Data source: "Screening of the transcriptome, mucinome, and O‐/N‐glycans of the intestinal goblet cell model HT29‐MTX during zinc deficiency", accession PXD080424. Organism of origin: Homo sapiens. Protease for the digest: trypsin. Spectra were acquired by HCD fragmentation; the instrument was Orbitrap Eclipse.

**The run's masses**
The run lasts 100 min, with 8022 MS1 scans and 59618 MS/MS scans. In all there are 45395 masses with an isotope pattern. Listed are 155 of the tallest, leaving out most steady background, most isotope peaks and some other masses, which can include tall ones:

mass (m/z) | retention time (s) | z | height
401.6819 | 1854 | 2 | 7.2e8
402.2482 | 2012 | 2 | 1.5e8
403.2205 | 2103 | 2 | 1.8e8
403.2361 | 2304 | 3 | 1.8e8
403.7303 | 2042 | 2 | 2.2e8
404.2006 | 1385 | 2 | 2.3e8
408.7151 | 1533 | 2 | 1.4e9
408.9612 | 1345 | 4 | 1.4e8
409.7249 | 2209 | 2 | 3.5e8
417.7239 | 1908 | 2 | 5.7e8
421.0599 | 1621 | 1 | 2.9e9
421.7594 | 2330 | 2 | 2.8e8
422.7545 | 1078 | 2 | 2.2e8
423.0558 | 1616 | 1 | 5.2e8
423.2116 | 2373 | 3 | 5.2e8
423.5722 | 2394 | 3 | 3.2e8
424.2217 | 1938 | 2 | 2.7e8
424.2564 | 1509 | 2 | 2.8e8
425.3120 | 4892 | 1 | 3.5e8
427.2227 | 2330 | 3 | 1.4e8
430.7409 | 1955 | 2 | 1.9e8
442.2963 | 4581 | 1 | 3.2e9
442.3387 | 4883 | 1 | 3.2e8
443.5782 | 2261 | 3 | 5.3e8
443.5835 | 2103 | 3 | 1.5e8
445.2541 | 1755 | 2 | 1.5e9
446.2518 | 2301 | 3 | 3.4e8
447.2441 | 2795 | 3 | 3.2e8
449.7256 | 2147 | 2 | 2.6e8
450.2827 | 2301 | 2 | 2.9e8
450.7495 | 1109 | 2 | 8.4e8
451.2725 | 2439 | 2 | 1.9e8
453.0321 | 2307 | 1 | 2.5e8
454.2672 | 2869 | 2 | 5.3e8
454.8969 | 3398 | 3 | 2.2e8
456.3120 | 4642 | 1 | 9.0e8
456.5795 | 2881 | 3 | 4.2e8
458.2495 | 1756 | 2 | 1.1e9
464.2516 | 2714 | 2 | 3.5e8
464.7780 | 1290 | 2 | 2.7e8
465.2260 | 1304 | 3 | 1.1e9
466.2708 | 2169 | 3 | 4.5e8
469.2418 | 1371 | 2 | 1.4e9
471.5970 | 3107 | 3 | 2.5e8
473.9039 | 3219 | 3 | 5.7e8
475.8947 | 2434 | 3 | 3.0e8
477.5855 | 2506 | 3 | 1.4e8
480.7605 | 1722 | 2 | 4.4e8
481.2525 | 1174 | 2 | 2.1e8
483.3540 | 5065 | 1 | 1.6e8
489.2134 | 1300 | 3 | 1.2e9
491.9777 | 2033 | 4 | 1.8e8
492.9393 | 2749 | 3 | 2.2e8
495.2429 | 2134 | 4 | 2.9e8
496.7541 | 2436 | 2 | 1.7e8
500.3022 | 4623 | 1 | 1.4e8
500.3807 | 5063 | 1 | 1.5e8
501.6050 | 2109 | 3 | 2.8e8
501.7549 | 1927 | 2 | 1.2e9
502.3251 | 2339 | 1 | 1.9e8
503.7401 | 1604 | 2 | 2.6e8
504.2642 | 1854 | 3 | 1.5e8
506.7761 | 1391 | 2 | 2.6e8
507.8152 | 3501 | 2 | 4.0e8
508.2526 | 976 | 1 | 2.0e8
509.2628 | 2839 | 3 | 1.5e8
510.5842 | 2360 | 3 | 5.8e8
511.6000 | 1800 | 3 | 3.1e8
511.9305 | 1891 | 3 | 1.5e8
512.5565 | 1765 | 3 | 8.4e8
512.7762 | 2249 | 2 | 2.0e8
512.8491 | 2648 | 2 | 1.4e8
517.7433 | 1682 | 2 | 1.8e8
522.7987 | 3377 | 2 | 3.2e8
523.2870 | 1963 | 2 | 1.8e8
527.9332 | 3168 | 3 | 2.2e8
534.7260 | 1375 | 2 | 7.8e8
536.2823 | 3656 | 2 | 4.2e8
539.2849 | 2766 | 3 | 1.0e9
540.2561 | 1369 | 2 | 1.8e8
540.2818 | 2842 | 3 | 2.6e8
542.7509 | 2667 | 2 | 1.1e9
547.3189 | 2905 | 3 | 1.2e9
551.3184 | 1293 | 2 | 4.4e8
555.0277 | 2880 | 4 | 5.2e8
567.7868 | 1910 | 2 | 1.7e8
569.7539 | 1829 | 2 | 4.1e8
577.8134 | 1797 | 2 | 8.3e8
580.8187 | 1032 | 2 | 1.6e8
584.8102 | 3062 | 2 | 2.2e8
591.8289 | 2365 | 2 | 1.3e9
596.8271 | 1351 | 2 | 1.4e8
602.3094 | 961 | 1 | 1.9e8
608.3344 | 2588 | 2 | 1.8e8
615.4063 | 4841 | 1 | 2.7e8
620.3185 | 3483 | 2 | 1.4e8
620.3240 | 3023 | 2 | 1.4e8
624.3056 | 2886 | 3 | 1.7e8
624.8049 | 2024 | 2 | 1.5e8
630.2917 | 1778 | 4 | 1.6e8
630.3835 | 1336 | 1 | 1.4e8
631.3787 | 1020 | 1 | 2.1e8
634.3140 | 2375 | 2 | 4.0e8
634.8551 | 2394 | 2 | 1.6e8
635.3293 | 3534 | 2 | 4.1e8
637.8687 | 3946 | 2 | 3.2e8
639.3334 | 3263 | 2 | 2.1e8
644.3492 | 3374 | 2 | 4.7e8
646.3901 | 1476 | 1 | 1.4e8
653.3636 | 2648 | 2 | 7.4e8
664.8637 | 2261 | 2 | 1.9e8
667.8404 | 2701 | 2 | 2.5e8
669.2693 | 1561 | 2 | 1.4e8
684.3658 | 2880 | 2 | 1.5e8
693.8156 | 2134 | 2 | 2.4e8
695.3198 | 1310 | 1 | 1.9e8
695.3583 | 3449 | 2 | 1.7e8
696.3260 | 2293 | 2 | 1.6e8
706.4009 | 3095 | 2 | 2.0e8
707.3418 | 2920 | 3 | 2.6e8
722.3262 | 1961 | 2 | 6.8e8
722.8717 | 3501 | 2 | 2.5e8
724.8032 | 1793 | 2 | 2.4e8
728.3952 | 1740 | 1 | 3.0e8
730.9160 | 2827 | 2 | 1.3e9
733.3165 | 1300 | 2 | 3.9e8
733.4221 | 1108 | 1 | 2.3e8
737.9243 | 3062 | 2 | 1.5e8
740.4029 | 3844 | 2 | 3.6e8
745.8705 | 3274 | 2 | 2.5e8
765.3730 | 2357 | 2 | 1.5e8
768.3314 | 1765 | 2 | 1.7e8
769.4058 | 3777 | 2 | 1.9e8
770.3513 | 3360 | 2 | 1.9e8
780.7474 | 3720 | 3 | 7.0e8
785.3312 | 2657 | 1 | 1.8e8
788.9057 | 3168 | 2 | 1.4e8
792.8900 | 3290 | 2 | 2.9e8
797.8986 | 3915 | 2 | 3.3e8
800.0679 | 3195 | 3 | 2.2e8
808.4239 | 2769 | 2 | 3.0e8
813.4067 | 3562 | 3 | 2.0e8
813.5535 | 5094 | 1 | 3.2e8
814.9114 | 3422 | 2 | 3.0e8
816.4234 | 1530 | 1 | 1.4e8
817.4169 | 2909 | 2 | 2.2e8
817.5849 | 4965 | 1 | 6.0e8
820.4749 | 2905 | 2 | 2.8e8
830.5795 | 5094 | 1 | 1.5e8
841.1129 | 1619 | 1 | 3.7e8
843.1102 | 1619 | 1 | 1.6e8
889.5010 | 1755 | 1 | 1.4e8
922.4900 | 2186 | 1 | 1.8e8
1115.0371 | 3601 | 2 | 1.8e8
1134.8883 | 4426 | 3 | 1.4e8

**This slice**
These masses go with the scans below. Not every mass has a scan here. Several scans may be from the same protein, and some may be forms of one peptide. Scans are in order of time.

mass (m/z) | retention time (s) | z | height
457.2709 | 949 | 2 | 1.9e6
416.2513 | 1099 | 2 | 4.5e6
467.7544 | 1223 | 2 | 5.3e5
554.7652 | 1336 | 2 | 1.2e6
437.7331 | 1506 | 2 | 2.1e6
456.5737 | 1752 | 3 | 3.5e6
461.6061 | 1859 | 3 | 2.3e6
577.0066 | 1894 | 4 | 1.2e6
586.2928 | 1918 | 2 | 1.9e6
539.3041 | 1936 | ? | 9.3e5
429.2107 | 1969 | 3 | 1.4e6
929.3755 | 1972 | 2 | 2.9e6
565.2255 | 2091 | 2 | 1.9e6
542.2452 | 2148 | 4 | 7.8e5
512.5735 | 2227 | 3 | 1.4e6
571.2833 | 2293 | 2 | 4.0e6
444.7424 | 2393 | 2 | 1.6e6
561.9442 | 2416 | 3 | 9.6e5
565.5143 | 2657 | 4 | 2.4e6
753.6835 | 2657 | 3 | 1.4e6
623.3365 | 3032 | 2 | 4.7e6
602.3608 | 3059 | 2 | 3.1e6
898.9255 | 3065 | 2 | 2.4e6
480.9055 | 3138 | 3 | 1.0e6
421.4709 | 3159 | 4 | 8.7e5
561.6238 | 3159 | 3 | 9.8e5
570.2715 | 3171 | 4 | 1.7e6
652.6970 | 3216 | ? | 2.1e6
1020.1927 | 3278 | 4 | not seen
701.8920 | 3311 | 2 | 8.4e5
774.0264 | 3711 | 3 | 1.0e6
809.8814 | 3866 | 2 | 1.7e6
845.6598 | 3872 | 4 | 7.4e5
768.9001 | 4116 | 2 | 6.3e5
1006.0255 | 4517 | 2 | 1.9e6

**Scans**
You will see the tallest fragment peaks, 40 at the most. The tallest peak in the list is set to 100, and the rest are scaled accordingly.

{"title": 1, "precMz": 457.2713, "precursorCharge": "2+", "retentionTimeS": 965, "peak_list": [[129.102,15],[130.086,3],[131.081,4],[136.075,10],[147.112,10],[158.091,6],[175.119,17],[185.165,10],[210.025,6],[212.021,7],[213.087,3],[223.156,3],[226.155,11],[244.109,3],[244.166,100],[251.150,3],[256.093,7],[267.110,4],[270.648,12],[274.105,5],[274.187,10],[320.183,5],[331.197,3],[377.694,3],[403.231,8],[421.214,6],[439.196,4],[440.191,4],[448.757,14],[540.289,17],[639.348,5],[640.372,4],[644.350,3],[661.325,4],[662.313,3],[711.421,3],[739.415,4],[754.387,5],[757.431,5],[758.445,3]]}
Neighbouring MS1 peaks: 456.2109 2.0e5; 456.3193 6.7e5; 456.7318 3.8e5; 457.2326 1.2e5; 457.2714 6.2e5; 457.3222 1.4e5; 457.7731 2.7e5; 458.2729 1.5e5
Peak identities: 175.12 y1 +R | 644.35 y6 | 757.43 y7 +L | 739.42 b7 | 158.09 y1-NH3 | 448.76 prec-NH3++
Candidates:
1) RLQAQAAR (high, 90%)
Source protein: Proprotein convertase subtilisin/kexin type 9 (PCSK9, Q8NBP7)
Further peaks fit a co-eluting peptide: ASDVHEVR, charge 2, m/z 456.73; its peaks: 274.11 b3 | 274.19 y2 | 403.23 y3 | 540.29 y4 | 754.39 y6

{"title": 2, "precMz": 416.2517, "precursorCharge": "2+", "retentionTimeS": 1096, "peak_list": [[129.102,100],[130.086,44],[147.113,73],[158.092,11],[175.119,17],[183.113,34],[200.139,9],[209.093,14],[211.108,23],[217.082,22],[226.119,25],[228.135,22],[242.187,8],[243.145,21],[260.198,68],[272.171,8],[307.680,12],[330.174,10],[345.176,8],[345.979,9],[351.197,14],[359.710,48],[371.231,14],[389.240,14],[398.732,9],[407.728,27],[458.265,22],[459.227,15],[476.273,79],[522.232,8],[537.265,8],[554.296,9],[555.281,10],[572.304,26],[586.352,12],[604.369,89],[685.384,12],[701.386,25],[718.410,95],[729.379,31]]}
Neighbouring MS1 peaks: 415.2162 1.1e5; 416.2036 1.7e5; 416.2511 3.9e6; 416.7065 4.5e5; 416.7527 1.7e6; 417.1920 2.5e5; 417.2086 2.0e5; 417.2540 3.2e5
Peak identities: 147.11 y1 +K | 260.20 y2 +L | 389.24 y3 +E | 476.27 y4 +S | 604.37 y5 +K | 718.41 y6 +N | 359.71 y6++ | 228.14 b2 +LN | 572.30 b5 +KSE | 685.38 b6 +L | 129.10 y1-H2O | 130.09 y1-NH3 | 242.19 y2-H2O | 371.23 y3-H2O | 458.27 y4-H2O | 586.35 y5-H2O | 701.39 y6-NH3 | 351.20 y6-NH3++ | 211.11 b2-NH3 | 554.30 b5-H2O | 555.28 b5-NH3 | 200.14 a2 | 217.08 int(SE) | 243.15 int(NK) | 345.18 int(KSE)
Candidates:
1) LNKSELK (very high, 99%)
Source protein: Protein S100-A4 (S100A4, P26447)

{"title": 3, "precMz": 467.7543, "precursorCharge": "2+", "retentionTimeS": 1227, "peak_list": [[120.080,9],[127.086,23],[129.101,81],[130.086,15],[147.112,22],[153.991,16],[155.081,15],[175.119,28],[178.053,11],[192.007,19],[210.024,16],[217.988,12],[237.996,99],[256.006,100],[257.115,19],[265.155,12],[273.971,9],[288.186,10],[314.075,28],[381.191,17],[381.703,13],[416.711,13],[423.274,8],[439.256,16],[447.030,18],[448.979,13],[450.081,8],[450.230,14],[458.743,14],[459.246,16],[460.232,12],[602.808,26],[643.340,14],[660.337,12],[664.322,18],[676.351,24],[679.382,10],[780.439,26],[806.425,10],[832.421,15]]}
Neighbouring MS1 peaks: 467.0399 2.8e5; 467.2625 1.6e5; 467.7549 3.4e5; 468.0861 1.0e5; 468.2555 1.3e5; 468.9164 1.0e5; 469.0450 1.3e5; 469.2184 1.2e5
Peak identities: 147.11 y1 +K | 679.38 y5 | 780.44 y6 +T | 155.08 b2 +GP | 129.10 y1-H2O | 130.09 y1-NH3 | 381.70 y6-H2O++ | 127.09 a2 | 458.74 prec-H2O++ | 459.25 prec-NH3++ | 120.08 imm F
Candidates:
1) GPTQEFKK (high, 90%)
Source protein: Alpha-2-macroglobulin (A2M, Q7SIH1, Bos taurus), a common contaminant

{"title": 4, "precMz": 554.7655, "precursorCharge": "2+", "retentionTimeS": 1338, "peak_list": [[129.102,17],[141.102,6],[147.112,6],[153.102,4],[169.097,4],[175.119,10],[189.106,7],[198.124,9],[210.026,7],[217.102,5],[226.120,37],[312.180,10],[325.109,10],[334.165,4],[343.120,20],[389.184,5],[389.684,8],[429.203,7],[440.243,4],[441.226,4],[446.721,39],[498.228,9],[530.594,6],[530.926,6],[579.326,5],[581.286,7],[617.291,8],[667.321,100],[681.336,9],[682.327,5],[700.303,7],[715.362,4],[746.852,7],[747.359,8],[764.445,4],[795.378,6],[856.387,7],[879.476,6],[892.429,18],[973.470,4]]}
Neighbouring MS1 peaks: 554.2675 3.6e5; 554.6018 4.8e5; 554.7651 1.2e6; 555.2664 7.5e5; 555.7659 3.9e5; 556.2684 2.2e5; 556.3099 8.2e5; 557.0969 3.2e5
Peak identities: 175.12 y1 +R | 312.18 y2 +H | 441.23 y3 +E | 667.32 y5 +PE | 334.17 y5++ | 795.38 y6 +Q | 892.43 y7 +P | 446.72 y7++ | 498.23 y8++ +C | 217.10 b2 +IC | 389.18 y6-H2O++ | 389.68 y6-NH3++ | 189.11 a2 | 198.12 int(PQ-CO) | 226.12 int(PQ)
Candidates:
1) ICPQPEEHR (very high, 99%)
Source protein: Alpha-2-macroglobulin (A2M, Q7SIH1, Bos taurus), a common contaminant

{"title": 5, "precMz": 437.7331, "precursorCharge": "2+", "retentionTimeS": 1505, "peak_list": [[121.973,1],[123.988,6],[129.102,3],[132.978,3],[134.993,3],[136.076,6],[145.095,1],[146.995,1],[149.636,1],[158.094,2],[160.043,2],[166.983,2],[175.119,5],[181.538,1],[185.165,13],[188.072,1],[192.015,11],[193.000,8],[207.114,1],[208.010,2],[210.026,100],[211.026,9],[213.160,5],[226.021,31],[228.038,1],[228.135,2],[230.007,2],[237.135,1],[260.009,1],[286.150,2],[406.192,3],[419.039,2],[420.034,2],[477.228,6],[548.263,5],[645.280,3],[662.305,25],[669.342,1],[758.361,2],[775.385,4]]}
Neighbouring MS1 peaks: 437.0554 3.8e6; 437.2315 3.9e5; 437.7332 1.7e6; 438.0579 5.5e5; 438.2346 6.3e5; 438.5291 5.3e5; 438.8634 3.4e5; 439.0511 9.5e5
Peak identities: 175.12 y1 +R | 406.19 y3 +CQ | 477.23 y4 +A | 548.26 y5 +A | 662.31 y6 +N | 775.39 y7 +L | 213.16 b2 +VL | 158.09 y1-NH3 | 286.15 y2-NH3 | 645.28 y6-NH3 | 758.36 y7-NH3 | 185.17 a2
Candidates:
1) VLNAACQR (very high, 99%)
Source protein: Proprotein convertase subtilisin/kexin type 9 (PCSK9, Q8NBP7)

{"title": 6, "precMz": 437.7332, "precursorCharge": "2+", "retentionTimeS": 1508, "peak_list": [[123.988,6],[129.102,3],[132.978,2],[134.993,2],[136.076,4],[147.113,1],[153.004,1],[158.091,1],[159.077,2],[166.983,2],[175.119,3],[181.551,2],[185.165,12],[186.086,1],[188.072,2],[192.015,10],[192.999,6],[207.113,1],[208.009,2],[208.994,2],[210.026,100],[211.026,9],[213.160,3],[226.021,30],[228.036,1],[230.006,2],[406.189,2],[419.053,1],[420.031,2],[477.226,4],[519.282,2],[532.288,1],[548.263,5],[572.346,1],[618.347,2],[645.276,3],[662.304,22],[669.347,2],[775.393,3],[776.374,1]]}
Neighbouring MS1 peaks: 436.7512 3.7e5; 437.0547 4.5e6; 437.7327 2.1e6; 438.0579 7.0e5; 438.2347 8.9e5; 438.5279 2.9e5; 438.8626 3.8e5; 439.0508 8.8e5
The same precursor as scan 5 and at about the same time. Shared peaks include scan 5's b2, y1, y3, y4, y5, y6 and y7.
Peak identities: 175.12 y1 +R | 406.19 y3 +CQ | 477.23 y4 +A | 548.26 y5 +A | 662.30 y6 +N | 775.39 y7 +L | 213.16 b2 +VL | 158.09 y1-NH3 | 645.28 y6-NH3 | 185.17 a2
Candidates:
1) VLNAACQR (very high, 99%)
Source protein: Proprotein convertase subtilisin/kexin type 9 (PCSK9, Q8NBP7)

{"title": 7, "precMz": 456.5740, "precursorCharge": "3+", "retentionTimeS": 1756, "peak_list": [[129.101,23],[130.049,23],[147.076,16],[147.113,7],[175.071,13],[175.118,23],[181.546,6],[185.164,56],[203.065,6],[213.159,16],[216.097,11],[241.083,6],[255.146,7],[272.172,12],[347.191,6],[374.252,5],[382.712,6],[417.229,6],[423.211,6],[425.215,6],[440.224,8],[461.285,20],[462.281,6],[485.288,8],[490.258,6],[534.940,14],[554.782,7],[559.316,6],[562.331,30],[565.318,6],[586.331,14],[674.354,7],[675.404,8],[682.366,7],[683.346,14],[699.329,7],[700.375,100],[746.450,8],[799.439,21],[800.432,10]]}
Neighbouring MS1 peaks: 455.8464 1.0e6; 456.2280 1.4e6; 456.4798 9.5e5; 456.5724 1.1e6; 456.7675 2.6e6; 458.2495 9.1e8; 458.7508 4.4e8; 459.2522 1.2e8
Peak identities: 147.08 y1 +Q | 565.32 b5 | 347.19 b6++ +Q | 382.71 b7++ +A | 490.26 b9++ +SQ | 554.78 b10++ +E | 130.05 y1-NH3 | 417.23 b8-H2O++
Candidates:
1) SRHLAQASQELQ (high, 90%)
Source protein: Proprotein convertase subtilisin/kexin type 9 (PCSK9, Q8NBP7)
Further peaks fit a co-eluting peptide: DSQEEEKTEALTSAKR, charge 4, m/z 456.23; its peaks: 175.12 y1 | 203.07 b2 | 374.25 y3 | 461.29 y4 | 562.33 y5 | 746.45 y7

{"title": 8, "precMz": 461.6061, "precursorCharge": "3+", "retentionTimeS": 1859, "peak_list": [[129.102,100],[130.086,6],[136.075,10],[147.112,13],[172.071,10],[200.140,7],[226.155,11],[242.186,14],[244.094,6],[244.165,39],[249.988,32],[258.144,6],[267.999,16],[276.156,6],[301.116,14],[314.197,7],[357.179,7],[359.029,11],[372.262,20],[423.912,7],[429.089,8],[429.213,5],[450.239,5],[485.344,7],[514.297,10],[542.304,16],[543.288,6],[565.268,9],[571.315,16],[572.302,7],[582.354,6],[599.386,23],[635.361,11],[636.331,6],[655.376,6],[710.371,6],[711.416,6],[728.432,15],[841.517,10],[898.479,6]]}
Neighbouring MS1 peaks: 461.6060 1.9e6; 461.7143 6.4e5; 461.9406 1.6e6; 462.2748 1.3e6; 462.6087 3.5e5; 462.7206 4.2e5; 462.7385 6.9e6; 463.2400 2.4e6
Peak identities: 147.11 y1 +K | 244.17 y2 +P | 372.26 y3 +K | 485.34 y4 +I | 599.39 y5 +N | 728.43 y6 +E | 841.52 y7 +L | 514.30 y9++ +GE | 571.32 y10++ +N | 635.36 y11++ +K | 423.91 y11+++ | 242.19 b2 +LK | 655.38 b6 | 129.10 y1-H2O | 130.09 y1-NH3 | 226.16 y2-H2O | 582.35 y5-NH3 | 301.12 int(NGE) | 357.18 int(LEN)
Candidates:
1) LKNGELENIKPK (very high, 99%)
Source protein: Platelet-activating factor acetylhydrolase IB subunit alpha2 (PAFAH1B2, P68402)

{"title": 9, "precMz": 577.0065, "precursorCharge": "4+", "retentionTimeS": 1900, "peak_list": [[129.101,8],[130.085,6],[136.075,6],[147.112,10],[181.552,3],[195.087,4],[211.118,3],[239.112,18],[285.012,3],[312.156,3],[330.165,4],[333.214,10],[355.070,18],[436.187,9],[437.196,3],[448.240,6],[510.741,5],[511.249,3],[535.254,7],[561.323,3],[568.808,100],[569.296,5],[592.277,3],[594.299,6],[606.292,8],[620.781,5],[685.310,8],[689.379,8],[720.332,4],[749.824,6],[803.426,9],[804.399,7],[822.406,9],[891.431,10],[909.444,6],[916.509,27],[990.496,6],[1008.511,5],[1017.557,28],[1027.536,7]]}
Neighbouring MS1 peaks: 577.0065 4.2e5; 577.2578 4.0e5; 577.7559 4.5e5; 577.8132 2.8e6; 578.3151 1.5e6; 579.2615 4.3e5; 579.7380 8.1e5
Peak identities: 147.11 y1 +K | 436.19 y3 +C(cam)E | 535.25 y4 +V | 606.29 y5 +A | 720.33 y6 +N | 510.74 b8++ | 592.28 b9++ +Y | 620.78 b10++ +G | 685.31 b11++ +E | 749.82 b12++ +E | 129.10 y1-H2O | 130.09 y1-NH3 | 136.08 imm Y
Candidates:
1) KYRNPSNC(cam)YGEESNAVC(cam)EK (very high, 99%)
Source protein: Alpha-2-macroglobulin (A2M, Q7SIH1, Bos taurus), a common contaminant
Further peaks fit a co-eluting peptide: HTLNQIDSVK, charge 2, m/z 577.81; its peaks: 239.11 b2 | 333.21 y3 | 448.24 y4 | 561.32 y5 | 594.30 b5 | 689.38 y6 | 803.43 y7 | 822.41 b7 | 909.44 b8 | 916.51 y8 | 1008.51 b9 | 1017.56 y9

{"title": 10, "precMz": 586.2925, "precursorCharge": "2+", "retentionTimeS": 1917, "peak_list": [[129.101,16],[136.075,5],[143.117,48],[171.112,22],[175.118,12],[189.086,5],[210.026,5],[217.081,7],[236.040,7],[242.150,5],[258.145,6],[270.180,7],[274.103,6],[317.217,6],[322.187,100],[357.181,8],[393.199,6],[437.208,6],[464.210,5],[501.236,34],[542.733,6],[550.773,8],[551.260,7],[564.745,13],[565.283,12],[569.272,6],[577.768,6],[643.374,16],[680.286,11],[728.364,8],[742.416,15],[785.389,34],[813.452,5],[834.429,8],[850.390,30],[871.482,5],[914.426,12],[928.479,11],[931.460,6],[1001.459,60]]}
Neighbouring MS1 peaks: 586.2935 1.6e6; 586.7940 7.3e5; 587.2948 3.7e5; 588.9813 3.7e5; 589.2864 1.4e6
Peak identities: 175.12 y1 +R | 322.19 y2 +F | 437.21 y3 +D | 728.36 y5 +YK | 785.39 y6 +G | 393.20 y6++ | 914.43 y7 +E | 1001.46 y8 +S | 501.24 y8++ | 550.77 y9++ +V | 171.11 b2 +AV | 258.15 b3 +S | 850.39 b8 | 143.12 a2 | 577.77 prec-NH3++ | 189.09 int(SE-CO) | 217.08 int(SE) | 274.10 int(SEG) | 464.21 int(GYKD) | 136.08 imm Y
Candidates:
1) AVSEGYKDFR (very high, 99%)
Source protein: Cytidine deaminase (CDA, P32320)

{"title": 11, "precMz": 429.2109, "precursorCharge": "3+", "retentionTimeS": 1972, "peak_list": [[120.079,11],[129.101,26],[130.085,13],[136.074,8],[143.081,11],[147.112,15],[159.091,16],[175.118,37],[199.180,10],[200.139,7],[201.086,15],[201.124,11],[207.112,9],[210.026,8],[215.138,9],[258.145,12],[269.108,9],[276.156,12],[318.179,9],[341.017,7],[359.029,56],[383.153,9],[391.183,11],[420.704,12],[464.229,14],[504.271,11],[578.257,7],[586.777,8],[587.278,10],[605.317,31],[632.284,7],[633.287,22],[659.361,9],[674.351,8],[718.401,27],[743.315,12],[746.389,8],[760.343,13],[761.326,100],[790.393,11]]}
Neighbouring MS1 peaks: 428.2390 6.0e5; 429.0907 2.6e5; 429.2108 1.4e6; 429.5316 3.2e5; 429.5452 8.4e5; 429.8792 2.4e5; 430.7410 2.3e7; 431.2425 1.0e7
Peak identities: 147.11 y1 +K | 318.18 y3 +NG | 659.36 y6 +NVQ | 790.39 y7 +M | 464.23 y8++ +H | 586.78 y10++ +NM | 420.70 b7++ | 130.09 y1-NH3 | 578.26 y10-NH3++ | 200.14 a2 | 587.28 y10++ M+1
Candidates:
1) LNMHMNVQNGK (high, 90%)
Source protein: Amyloid-beta precursor protein (APP, P05067)

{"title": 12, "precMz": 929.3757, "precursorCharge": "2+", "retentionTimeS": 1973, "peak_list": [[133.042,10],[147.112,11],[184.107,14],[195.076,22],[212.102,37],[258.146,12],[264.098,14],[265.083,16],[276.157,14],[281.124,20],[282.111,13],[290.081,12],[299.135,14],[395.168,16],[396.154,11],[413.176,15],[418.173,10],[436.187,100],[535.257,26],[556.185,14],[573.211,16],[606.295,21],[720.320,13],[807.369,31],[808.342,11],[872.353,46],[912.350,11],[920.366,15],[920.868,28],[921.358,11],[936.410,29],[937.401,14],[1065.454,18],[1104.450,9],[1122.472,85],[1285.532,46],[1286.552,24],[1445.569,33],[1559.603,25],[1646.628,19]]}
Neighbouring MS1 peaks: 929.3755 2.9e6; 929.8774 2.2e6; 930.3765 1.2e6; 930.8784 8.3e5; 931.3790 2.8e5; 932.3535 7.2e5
Against scan 9, the neutral mass is about 447.26 Da lighter. The peaks in common include that scan's y1, y3, y4, y5 and y6.
Peak identities: 147.11 y1 +K | 276.16 y2 +E | 436.19 y3 +C(cam) | 535.26 y4 +V | 606.30 y5 +A | 720.32 y6 +N | 807.37 y7 +S | 936.41 y8 +E | 1065.45 y9 +E | 1122.47 y10 +G | 1285.53 y11 +Y | 1445.57 y12 +C(cam) | 1559.60 y13 +N | 1646.63 y14 +S | 872.35 y15++ +P | 212.10 b2 +NP | 299.14 b3 +S | 413.18 b4 +N | 573.21 b5 +C(cam) | 258.15 y2-H2O | 418.17 y3-H2O | 1104.45 y10-H2O | 195.08 b2-NH3 | 281.12 b3-H2O | 282.11 b3-NH3 | 395.17 b4-H2O | 396.15 b4-NH3 | 556.19 b5-NH3 | 184.11 a2 | 920.37 prec-H2O++ | 920.87 prec-NH3++ | 290.08 int(C(cam)E) | 133.04 imm C(cam)
Candidates:
1) NPSNC(cam)YGEESNAVC(cam)EK (very high, 99%)
Source protein: Alpha-2-macroglobulin (A2M, Q7SIH1, Bos taurus), a common contaminant

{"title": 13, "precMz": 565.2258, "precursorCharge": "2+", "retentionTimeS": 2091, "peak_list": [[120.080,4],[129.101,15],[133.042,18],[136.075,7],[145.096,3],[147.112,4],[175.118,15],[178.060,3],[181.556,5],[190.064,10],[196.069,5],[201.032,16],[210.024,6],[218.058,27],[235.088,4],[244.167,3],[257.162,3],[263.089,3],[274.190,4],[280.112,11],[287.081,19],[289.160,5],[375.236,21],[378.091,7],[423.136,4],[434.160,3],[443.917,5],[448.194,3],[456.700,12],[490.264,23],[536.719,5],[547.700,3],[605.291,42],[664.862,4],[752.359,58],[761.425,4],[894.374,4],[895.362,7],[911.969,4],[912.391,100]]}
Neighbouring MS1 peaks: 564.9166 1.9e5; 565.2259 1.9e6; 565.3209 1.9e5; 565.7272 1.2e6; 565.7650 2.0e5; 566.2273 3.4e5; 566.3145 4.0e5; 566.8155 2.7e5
Peak identities: 175.12 y1 +R | 274.19 y2 +V | 375.24 y3 +T | 490.26 y4 +D | 605.29 y5 +D | 752.36 y6 +F | 912.39 y7 +C(cam) | 456.70 y7++ | 536.72 y8++ +C(cam) | 218.06 b2 +GC(cam) | 378.09 b3 +C(cam) | 257.16 y2-NH3 | 894.37 y7-H2O | 895.36 y7-NH3 | 190.06 a2 | 423.14 int(C(cam)FD) | 120.08 imm F | 133.04 imm C(cam)
Candidates:
1) GC(cam)C(cam)FDDTVR (very high, 99%)
Source protein: Trefoil factor 1 (TFF1, P04155)

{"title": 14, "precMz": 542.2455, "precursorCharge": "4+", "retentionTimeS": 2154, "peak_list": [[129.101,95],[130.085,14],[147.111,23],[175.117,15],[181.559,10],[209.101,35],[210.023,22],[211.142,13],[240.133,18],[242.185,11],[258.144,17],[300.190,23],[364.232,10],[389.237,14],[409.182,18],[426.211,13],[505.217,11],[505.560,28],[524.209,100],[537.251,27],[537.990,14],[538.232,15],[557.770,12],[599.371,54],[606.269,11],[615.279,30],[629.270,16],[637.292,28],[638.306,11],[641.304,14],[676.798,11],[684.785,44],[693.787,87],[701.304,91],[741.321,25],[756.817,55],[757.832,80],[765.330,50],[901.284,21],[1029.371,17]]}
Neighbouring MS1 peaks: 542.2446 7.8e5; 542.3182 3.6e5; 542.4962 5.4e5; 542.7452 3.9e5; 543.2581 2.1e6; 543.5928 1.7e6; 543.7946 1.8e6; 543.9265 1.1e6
Peak identities: 175.12 y1 +R | 641.30 y5 | 557.77 y8++ +RWM | 615.28 y9++ +D | 701.30 y11++ +GD | 765.33 y12++ +Q | 209.10 b2 +HA | 409.18 b4 +AE | 524.21 b5 +D | 637.29 b6 +I | 538.23 b14+++ | 537.25 y4-NH3 | 606.27 y9-H2O++ | 756.82 y12-NH3++ | 537.99 prec-NH3++++
Candidates:
1) HAAEDIQGDDRWMSQHNR (very high, 99%)
Source protein: Platelet-activating factor acetylhydrolase IB subunit alpha2 (PAFAH1B2, P68402)

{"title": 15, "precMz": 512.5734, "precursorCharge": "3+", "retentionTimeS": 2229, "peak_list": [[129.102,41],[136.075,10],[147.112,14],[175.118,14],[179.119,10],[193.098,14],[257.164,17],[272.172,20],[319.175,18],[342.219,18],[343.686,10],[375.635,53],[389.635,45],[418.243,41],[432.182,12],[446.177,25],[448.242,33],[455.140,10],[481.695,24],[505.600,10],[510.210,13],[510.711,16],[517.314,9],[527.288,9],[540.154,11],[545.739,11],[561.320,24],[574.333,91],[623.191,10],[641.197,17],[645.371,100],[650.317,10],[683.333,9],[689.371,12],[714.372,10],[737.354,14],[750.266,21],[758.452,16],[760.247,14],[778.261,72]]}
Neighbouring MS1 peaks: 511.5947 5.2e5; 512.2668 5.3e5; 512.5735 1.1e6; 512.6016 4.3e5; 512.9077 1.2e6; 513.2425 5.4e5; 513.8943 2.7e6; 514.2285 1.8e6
Peak identities: 175.12 y1 +R | 319.18 y3 +SG | 418.24 y4 +V | 517.31 y5 +V | 574.33 y6 +G | 645.37 y7 +A | 758.45 y8 +L | 527.29 y11++ +GTH | 540.15 b5 | 641.20 b6 +T | 778.26 b7 +H | 389.64 b7++ | 446.18 b8++ +L | 481.70 b9++ +A | 510.21 b10++ +G | 623.19 b6-H2O | 760.25 b7-H2O | 750.27 a7 | 510.71 b10++ M+1
Candidates:
1) C(pyrocam)DSHGTHLAGVVSGR (moderate, 70%)
Source protein: Proprotein convertase subtilisin/kexin type 9 (PCSK9, Q8NBP7), if the peptide is right

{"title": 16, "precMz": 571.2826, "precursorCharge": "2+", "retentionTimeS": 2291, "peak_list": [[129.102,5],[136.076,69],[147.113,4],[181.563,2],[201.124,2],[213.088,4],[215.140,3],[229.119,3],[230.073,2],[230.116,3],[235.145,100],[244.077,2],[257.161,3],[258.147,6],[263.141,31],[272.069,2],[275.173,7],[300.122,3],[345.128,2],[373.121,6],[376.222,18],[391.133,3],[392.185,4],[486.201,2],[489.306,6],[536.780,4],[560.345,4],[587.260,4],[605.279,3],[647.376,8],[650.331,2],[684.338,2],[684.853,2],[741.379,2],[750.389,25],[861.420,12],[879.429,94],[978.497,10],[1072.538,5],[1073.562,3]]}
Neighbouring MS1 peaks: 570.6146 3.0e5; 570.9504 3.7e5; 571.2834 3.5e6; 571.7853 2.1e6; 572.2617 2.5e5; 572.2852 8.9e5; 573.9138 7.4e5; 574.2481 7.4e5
Peak identities: 147.11 y1 +K | 275.17 y2 +Q | 376.22 y3 +T | 489.31 y4 +L | 560.35 y5 +A | 647.38 y6 +S | 750.39 y7 +C | 879.43 y8 +E | 978.50 y9 +V | 263.14 b2 +YV | 392.19 b3 +E | 129.10 y1-H2O | 257.16 y2-H2O | 258.15 y2-NH3 | 861.42 y8-H2O | 235.15 a2 | 201.12 int(VE-CO) | 215.14 int(LT) | 229.12 int(VE) | 230.12 int(TQ) | 391.13 int(ECSA) | 136.08 imm Y
Candidates:
1) YVECSALTQK (very high, 99%)
Source protein: Cell division control protein 42 homolog (CDC42, P60953) (or a close relative)

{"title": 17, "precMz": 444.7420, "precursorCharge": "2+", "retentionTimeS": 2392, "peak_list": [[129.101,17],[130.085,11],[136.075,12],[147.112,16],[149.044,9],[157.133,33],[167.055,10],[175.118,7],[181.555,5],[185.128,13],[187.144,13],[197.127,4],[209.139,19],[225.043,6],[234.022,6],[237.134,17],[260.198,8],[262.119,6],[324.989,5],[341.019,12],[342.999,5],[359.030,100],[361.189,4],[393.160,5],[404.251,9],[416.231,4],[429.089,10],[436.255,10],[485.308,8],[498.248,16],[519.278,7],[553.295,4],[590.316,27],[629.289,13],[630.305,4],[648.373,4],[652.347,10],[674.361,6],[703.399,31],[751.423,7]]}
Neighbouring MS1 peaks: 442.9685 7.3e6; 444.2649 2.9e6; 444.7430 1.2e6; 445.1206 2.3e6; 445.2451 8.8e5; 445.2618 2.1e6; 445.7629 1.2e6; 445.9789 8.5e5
Peak identities: 147.11 y1 +K | 260.20 y2 +L | 652.35 y5 +FNM | 751.42 y6 +V | 237.13 b2 +HV | 498.25 b4 +FN | 629.29 b5 +M | 129.10 y1-H2O | 130.09 y1-NH3 | 209.14 a2 | 361.19 int(VFN) | 393.16 int(FNM)
Candidates:
1) HVFNMLK (very high, 99%)
Source protein: Amyloid-beta precursor protein (APP, P05067)

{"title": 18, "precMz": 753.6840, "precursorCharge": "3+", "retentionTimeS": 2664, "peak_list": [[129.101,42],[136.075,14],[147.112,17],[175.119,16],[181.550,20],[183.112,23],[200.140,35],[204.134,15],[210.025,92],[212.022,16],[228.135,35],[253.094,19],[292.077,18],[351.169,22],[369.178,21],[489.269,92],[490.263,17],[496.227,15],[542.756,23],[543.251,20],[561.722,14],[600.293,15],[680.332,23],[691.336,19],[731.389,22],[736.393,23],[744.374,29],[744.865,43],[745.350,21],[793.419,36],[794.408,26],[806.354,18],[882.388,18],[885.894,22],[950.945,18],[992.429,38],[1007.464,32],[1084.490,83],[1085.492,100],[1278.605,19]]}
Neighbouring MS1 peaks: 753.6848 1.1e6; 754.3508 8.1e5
Peak identities: 147.11 y1 +K | 489.27 y5 | 691.34 y7 +SD | 806.35 y8 +D | 992.43 y9 +W | 882.39 y16++ | 950.95 y17++ +H | 228.14 b2 +LN | 496.23 b4 +MH | 885.89 b15++ | 129.10 y1-H2O | 1007.46 y18-H2O++ | 200.14 a2
Candidates:
1) LNMHMNVQNGKWDSDPSGTK (high, 90%)
Source protein: Amyloid-beta precursor protein (APP, P05067)

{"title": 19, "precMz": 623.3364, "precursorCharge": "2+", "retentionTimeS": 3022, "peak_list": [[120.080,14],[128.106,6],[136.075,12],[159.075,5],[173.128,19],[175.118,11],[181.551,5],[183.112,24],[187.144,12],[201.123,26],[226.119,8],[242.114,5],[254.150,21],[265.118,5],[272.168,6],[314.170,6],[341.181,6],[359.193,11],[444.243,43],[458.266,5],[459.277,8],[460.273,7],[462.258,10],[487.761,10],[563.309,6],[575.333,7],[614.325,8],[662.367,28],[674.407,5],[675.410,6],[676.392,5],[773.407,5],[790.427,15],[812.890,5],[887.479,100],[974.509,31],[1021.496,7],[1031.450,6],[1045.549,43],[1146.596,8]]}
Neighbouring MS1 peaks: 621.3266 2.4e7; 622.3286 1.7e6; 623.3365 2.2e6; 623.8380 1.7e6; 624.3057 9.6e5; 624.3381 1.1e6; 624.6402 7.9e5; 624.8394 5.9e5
Peak identities: 175.12 y1 +R | 575.33 y5 | 662.37 y6 +S | 790.43 y7 +Q | 887.48 y8 +P | 444.24 y8++ | 974.51 y9 +S | 487.76 y9++ | 1045.55 y10 +A | 1146.60 y11 +T | 201.12 b2 +VT | 359.19 b4 +AS | 773.41 y7-NH3 | 183.11 b2-H2O | 254.15 b3-H2O | 341.18 b4-H2O | 173.13 a2 | 614.33 prec-H2O++ | 159.08 int(AS) | 226.12 int(PQ)
Candidates:
1) VTASPQSLCALR (very high, 99%)
Source protein: Alpha-2-macroglobulin (A2M, Q7SIH1, Bos taurus), a common contaminant

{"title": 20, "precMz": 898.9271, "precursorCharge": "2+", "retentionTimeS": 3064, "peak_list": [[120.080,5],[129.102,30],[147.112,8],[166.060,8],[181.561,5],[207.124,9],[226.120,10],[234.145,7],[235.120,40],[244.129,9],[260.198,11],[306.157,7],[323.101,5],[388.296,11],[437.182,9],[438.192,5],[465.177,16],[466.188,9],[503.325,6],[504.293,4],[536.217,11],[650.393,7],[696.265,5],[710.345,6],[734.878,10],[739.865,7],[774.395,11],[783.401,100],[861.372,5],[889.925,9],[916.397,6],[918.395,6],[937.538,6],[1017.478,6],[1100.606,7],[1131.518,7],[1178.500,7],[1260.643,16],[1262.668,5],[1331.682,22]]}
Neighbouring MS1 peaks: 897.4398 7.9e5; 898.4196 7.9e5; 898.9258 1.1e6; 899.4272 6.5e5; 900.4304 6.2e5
Peak identities: 147.11 y1 +K | 234.15 y2 +S | 861.37 b7 | 918.40 b8 +G | 1017.48 b9 +V | 1131.52 b10 +N | 129.10 y1-H2O | 889.93 prec-H2O++
Candidates:
1) C(cam)DRNLAMGVNLTSMSK (high, 90%)
Source protein: Proliferating cell nuclear antigen (PCNA, P12004)
Further peaks fit a co-eluting peptide: DDPHAC(cam)YSTVFDKLK, charge 2, m/z 898.42; its peaks: 260.20 y2 | 388.30 y3 | 465.18 b4 | 650.39 y5 | 937.54 y8 | 1100.61 y9

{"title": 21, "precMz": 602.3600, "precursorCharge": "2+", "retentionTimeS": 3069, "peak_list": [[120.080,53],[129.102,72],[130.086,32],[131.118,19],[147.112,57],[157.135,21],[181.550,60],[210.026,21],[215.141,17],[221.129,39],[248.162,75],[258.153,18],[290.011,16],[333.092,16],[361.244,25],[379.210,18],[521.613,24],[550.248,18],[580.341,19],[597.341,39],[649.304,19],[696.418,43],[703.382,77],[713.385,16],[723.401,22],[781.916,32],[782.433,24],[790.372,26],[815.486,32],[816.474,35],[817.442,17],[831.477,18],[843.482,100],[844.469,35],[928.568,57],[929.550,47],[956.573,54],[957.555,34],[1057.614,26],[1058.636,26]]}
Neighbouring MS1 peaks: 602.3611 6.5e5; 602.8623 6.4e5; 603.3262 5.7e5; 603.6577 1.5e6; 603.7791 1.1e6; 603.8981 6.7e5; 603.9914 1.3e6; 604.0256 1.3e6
Peak identities: none
Candidates: none found

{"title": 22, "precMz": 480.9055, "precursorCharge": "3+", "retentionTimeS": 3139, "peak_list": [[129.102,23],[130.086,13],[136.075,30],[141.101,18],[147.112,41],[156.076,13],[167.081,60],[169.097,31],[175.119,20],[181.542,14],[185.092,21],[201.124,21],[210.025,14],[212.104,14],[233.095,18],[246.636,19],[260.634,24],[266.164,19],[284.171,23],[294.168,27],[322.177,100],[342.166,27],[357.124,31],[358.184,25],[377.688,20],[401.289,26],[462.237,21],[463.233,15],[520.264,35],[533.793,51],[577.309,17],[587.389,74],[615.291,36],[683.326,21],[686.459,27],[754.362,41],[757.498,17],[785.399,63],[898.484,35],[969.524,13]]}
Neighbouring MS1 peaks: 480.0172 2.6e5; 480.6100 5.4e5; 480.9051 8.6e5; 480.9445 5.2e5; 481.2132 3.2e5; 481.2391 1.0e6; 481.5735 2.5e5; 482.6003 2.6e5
Peak identities: 147.11 y1 +K | 284.17 y2 +H | 615.29 y5 +DCL | 785.40 y7 +GI | 898.48 y8 +L | 969.52 y9 +A | 533.79 y10++ +P | 129.10 y1-H2O | 130.09 y1-NH3 | 266.16 y2-H2O | 357.12 b3-H2O | 233.10 a2
Candidates:
1) EMNPALGIDCLHK (very high, 99%)
Source protein: T-complex protein 1 subunit epsilon (CCT5, P48643)

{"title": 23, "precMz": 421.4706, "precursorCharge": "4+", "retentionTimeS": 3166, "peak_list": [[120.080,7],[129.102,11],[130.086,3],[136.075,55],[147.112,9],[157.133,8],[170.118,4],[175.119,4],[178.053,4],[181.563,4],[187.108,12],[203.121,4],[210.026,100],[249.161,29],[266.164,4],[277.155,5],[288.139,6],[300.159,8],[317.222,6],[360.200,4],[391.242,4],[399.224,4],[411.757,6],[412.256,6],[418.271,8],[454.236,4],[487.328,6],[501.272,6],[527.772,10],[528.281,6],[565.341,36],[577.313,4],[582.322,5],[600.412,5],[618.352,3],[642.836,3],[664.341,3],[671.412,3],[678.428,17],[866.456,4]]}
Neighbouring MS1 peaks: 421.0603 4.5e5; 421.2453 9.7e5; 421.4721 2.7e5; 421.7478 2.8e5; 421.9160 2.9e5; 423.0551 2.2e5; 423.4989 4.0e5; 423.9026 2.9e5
Peak identities: 147.11 y1 +K | 454.24 y4 +YSG | 582.32 y5 +K | 360.20 y6++ +H | 866.46 y7 +F | 527.77 y9++ +ST | 577.31 y10++ +V | 642.84 y11++ +M | 300.16 b3 +ALD | 399.22 b4 +V | 129.10 y1-H2O | 130.09 y1-NH3 | 187.11 y2-NH3 | 157.13 a2 | 120.08 imm F | 136.08 imm Y
Candidates:
1) ALDVMVSTFHKYSGK (very high, 99%)
Source protein: Protein S100-A4 (S100A4, P26447)

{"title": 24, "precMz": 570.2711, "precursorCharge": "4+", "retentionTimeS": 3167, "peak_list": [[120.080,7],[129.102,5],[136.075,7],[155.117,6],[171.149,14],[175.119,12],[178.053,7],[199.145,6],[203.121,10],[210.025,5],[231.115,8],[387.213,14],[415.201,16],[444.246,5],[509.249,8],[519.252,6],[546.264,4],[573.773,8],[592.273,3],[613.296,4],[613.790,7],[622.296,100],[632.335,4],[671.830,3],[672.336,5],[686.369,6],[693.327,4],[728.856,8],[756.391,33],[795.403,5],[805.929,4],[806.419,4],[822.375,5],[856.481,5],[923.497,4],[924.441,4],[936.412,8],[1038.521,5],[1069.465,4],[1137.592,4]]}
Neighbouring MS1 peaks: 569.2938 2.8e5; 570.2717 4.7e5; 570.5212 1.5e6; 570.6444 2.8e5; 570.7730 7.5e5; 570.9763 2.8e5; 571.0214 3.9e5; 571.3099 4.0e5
Peak identities: 175.12 y1 +R | 387.21 y6++ | 509.25 y8++ +ED | 573.77 y9++ +E | 622.30 y10++ +P | 415.20 y10+++ | 671.83 y11++ +V | 728.86 y12++ +N | 231.12 b2 +VM | 546.26 b5 +VTD | 693.33 b6 +F | 822.38 b7 +E | 936.41 b8 +N | 756.39 y6-NH3 | 613.30 y10-H2O++ | 613.79 y10-NH3++ | 203.12 a2 | 120.08 imm F | 672.34 y11++ M+1
Candidates:
1) VMVTDFENVPEEDGTRFHR (very high, 99%)
Source protein: Proprotein convertase subtilisin/kexin type 9 (PCSK9, Q8NBP7)

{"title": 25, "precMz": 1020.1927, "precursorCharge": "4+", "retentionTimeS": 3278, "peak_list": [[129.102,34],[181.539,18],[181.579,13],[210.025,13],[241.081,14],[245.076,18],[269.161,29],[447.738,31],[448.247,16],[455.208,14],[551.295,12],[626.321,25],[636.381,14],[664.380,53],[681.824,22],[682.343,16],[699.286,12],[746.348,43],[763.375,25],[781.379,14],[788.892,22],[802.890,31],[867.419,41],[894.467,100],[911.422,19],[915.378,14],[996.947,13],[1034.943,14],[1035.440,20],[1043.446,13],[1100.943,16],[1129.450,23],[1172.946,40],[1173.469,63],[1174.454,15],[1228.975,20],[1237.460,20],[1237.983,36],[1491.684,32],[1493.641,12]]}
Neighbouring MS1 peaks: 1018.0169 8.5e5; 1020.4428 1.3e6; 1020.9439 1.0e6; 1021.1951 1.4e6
Peak identities: 269.16 y2 +HI | 894.47 y8 | 447.74 y8++ | 1100.94 y19++ | 1129.45 y20++ +G | 1172.95 y21++ +S | 1237.46 y22++ +E | 664.38 b6 | 681.82 b12++ | 1491.68 b13 +E | 746.35 b13++ | 802.89 b14++ +L | 867.42 b15++ +E | 996.95 b18++ +SGD | 1228.98 y22-NH3++ | 636.38 a6 | 245.08 int(ED)
Candidates:
1) LKDLGHPVEEEDELESGDQEDEDDESEDPGKDLDHI (high, 90%)
Source protein: General vesicular transport factor p115 (USO1, O60763)

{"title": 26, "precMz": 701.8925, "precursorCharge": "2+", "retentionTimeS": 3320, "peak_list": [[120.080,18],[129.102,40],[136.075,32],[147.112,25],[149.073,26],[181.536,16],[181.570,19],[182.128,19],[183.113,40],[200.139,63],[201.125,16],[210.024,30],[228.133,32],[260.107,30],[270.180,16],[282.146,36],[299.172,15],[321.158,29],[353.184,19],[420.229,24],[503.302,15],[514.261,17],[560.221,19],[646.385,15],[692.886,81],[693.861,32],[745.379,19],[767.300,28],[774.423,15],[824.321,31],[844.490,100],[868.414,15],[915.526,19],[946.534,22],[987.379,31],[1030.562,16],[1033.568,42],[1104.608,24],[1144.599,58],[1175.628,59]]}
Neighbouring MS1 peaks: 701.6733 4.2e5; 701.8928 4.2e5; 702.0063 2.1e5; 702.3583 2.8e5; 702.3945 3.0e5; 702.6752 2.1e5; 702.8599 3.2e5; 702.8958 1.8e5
Peak identities: 147.11 y1 +K | 321.16 y3 +AC | 420.23 y4 +V | 646.39 y6 +LL | 946.53 y9 +TAQ | 1033.57 y10 +S | 1104.61 y11 +A | 1175.63 y12 +A | 228.13 b2 +QV | 299.17 b3 +A | 129.10 y1-H2O | 282.15 b3-NH3 | 353.18 b4-NH3 | 200.14 a2 | 692.89 prec-H2O++
Candidates:
1) QVAASTAQLLVACK (very high, 99%)
Source protein: Talin-1 (TLN1, Q9Y490) (or a close relative)

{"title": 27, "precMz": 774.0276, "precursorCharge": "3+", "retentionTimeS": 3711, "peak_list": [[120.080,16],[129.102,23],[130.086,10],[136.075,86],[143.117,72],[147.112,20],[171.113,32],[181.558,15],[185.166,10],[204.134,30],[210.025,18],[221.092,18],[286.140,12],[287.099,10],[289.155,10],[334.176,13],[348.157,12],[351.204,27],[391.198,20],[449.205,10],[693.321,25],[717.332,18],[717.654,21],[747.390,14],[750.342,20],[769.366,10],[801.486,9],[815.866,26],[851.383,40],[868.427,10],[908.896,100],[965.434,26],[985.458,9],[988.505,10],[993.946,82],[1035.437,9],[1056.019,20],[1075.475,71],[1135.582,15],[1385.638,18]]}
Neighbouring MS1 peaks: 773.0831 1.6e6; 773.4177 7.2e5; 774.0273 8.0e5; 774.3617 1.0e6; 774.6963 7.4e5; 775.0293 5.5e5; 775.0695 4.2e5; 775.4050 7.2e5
Peak identities: 147.11 y1 +K | 204.13 y2 +G | 351.20 y3 +F | 1385.64 y12 | 693.32 y12++ | 750.34 y13++ +N | 815.87 y14++ +M | 851.38 y15++ +A | 908.90 y16++ +D | 965.43 y17++ +I | 993.95 y18++ +G | 1075.48 y19++ +Y | 171.11 b2 +AV | 334.18 b3 +Y | 391.20 b4 +G | 129.10 y1-H2O | 130.09 y1-NH3 | 143.12 a2 | 221.09 int(YG) | 286.14 int(GID) | 449.21 int(YGID) | 120.08 imm F | 136.08 imm Y
Candidates:
1) AVYGIDAMNPSSRDDFTEFGK (very high, 99%)
Source protein: Eukaryotic translation initiation factor 3 subunit J (EIF3J, O75822)

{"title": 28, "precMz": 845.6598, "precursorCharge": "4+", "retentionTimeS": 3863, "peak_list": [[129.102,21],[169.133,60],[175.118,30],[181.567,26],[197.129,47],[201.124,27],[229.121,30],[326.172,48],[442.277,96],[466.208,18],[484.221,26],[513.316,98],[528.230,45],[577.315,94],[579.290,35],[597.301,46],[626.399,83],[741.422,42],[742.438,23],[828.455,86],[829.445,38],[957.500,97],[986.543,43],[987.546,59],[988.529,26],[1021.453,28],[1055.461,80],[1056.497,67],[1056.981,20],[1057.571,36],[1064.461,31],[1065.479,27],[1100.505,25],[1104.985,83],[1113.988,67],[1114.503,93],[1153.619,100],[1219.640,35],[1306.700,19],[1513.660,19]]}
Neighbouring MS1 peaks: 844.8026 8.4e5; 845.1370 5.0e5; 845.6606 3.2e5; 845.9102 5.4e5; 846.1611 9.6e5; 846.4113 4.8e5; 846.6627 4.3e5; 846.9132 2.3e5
Peak identities: 175.12 y1 +R | 442.28 y4 +PVA | 513.32 y5 +A | 626.40 y6 +I | 741.42 y7 +D | 828.46 y8 +S | 957.50 y9 +E | 1153.62 y11 +PV | 577.32 y11++ | 484.22 b5 | 597.30 b6 +L | 1064.46 b20++ | 1113.99 b21++ +V | 466.21 b5-H2O | 579.29 b6-H2O | 1055.46 b20-H2O++ | 1104.99 b21-H2O++ | 169.13 int(PV-CO) | 197.13 int(PV) | 326.17 int(PVE) | 528.23 int(PVESD)
Candidates:
1) SGTHTLPVEQGDMQGHFSMSVPVESDIAPVAR (high, 90%)
Source protein: Alpha-2-macroglobulin (A2M, Q7SIH1, Bos taurus), a common contaminant

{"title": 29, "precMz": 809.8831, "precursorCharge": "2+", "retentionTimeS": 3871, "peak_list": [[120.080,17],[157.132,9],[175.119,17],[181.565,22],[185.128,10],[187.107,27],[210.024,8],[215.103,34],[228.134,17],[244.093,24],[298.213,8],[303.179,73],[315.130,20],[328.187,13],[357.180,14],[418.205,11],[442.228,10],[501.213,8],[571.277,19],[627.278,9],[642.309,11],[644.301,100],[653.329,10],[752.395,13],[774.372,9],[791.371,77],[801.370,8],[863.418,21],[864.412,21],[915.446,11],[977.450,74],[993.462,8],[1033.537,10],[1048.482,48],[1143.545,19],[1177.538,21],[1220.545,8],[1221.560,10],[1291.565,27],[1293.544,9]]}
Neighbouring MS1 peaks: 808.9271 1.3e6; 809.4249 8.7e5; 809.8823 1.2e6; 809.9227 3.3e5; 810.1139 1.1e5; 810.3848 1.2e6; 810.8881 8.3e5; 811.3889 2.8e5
Peak identities: 175.12 y1 +R | 303.18 y2 +Q | 418.21 y3 +D | 644.30 y5 +PE | 791.37 y6 +F | 977.45 y7 +W | 1048.48 y8 +A | 1177.54 y9 +E | 1291.57 y10 +N | 215.10 b2 +DV | 328.19 b3 +I | 442.23 b4 +N | 571.28 b5 +E | 642.31 b6 +A | 627.28 y5-NH3 | 187.11 a2 | 801.37 prec-NH3++ | 228.13 int(IN) | 244.09 int(NE) | 315.13 int(NEA) | 357.18 int(INE) | 501.21 int(NEAW) | 120.08 imm F
Candidates:
1) DVINEAWFPEDQR (very high, 99%)
Source protein: Proprotein convertase subtilisin/kexin type 9 (PCSK9, Q8NBP7)

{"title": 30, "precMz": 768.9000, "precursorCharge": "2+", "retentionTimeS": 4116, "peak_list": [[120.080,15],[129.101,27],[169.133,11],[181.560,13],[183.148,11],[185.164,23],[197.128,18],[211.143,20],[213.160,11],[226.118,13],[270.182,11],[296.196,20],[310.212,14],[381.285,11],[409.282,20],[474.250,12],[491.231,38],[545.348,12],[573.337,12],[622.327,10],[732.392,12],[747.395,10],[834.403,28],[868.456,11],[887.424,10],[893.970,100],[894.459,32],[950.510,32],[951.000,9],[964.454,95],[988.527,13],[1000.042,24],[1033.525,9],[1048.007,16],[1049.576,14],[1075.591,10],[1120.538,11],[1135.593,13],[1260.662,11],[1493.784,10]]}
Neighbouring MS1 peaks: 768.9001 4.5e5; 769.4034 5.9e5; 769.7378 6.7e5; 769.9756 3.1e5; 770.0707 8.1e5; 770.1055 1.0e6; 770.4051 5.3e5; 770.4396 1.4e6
Peak identities: 491.23 y5 | 964.45 y10 | 1120.54 y12 +GV | 270.18 b3 +GVL | 573.34 b6 +FGV | 129.10 a2 | 226.12 int(PGA) | 120.08 imm F
Candidates:
1) GVLFGVPGAFTPGCSK (moderate, 80%)
Source protein: Peroxiredoxin-5, mitochondrial (PRDX5, P30044), if the peptide is right

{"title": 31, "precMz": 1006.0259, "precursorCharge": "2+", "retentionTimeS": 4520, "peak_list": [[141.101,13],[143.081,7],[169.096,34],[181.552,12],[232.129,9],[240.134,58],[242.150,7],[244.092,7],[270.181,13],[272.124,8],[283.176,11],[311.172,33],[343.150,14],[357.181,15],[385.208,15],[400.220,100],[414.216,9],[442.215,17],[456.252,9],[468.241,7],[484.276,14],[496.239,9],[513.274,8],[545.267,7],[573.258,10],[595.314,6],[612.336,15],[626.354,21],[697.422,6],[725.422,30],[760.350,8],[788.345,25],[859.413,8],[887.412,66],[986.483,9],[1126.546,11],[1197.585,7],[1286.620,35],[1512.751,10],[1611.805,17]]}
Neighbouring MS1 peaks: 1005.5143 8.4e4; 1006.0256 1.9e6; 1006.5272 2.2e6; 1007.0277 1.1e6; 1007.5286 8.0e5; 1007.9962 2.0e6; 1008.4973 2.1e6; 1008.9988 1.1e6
Peak identities: 232.13 y3 +AAA | 400.22 y5 +PA | 1286.62 y15 | 242.15 b2 +IQ | 357.18 b3 +D | 456.25 b4 +V | 513.27 b5 +G | 626.35 b6 +L | 725.42 b7 +V | 1512.75 b16 | 1611.81 b17 +V | 143.08 y2-H2O | 496.24 b5-NH3 | 697.42 a7 | 240.13 int(PAA) | 270.18 int(VGL) | 272.12 int(DVG) | 311.17 int(PAAA) | 385.21 int(DVGL) | 442.22 int(PMGGV) | 573.26 int(PMGGVM)
Candidates:
1) IQDVGLVPMGGVMSGAVPAAAA (high, 90%)
Source protein: Large ribosomal subunit protein bL12m (MRPL12, P52815)

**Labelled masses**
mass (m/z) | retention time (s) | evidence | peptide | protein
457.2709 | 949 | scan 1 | RLQAQAAR | PCSK9
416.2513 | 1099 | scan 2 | LNKSELK | S100A4
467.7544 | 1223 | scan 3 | GPTQEFKK | A2M of Bos taurus, a contaminant
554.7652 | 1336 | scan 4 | ICPQPEEHR | A2M of Bos taurus, a contaminant
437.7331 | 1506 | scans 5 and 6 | VLNAACQR | PCSK9
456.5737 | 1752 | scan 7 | SRHLAQASQELQ | PCSK9
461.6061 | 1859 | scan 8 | LKNGELENIKPK | PAFAH1B2
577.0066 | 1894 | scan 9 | KYRNPSNC(cam)YGEESNAVC(cam)EK | A2M of Bos taurus, a contaminant
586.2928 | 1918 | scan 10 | AVSEGYKDFR | CDA
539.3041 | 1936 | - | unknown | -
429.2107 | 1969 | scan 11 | LNMHMNVQNGK | APP
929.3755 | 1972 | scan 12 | NPSNC(cam)YGEESNAVC(cam)EK | A2M of Bos taurus, a contaminant
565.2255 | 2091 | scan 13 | GC(cam)C(cam)FDDTVR | TFF1
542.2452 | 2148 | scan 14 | HAAEDIQGDDRWMSQHNR | PAFAH1B2
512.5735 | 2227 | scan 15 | C(pyrocam)DSHGTHLAGVVSGR (uncertain) | PCSK9, if the peptide is right
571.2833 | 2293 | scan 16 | YVECSALTQK | CDC42 (or a close relative)
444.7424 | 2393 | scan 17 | HVFNMLK | APP
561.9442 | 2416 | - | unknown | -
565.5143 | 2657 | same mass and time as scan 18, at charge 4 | LNMHMNVQNGKWDSDPSGTK | APP
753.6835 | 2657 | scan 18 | LNMHMNVQNGKWDSDPSGTK | APP
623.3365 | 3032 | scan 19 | VTASPQSLCALR | A2M of Bos taurus, a contaminant
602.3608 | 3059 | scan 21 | unknown | -
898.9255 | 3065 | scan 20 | C(cam)DRNLAMGVNLTSMSK | PCNA
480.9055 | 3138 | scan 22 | EMNPALGIDCLHK | CCT5
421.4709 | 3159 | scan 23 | ALDVMVSTFHKYSGK | S100A4
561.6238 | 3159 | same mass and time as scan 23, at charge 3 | ALDVMVSTFHKYSGK | S100A4
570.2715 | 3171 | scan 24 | VMVTDFENVPEEDGTRFHR | PCSK9
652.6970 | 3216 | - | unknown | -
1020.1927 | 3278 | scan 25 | LKDLGHPVEEEDELESGDQEDEDDESEDPGKDLDHI | USO1
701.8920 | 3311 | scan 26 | QVAASTAQLLVACK | TLN1 (or a close relative)
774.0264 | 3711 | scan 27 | AVYGIDAMNPSSRDDFTEFGK | EIF3J
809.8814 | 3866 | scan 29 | DVINEAWFPEDQR | PCSK9
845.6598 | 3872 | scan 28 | SGTHTLPVEQGDMQGHFSMSVPVESDIAPVAR | A2M of Bos taurus, a contaminant
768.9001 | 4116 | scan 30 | GVLFGVPGAFTPGCSK (uncertain) | PRDX5, if the peptide is right
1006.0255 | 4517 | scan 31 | IQDVGLVPMGGVMSGAVPAAAA | MRPL12

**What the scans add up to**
- Scans 1, 5, 6, 7, 24 and 29: 5 peptides of Proprotein convertase subtilisin/kexin type 9 (PCSK9, Q8NBP7). These scans cover residues 97-104, 200-218, 296-303, 422-434 and 681-692 of its 692 residues. Scan 15 may belong here too.
- Scans 2 and 23: 2 peptides of Protein S100-A4 (S100A4, P26447). These scans cover residues 8-22 and 29-35 of its 101 residues.
- Scans 3, 4, 9, 12, 19 and 28: 6 peptides of Alpha-2-macroglobulin (A2M, Q7SIH1, Bos taurus), a common contaminant. These scans cover residues 109-116, 271-289, 508-539, 587-598 and 690-698 of its 1510 residues.
- Scans 8 and 14: 2 peptides of Platelet-activating factor acetylhydrolase IB subunit alpha2 (PAFAH1B2, P68402). These scans cover residues 13-30 and 85-96 of its 229 residues.
- Scans 11, 17 and 18: 3 peptides of Amyloid-beta precursor protein (APP, P05067). These scans cover residues 41-60 and 489-495 of its 770 residues.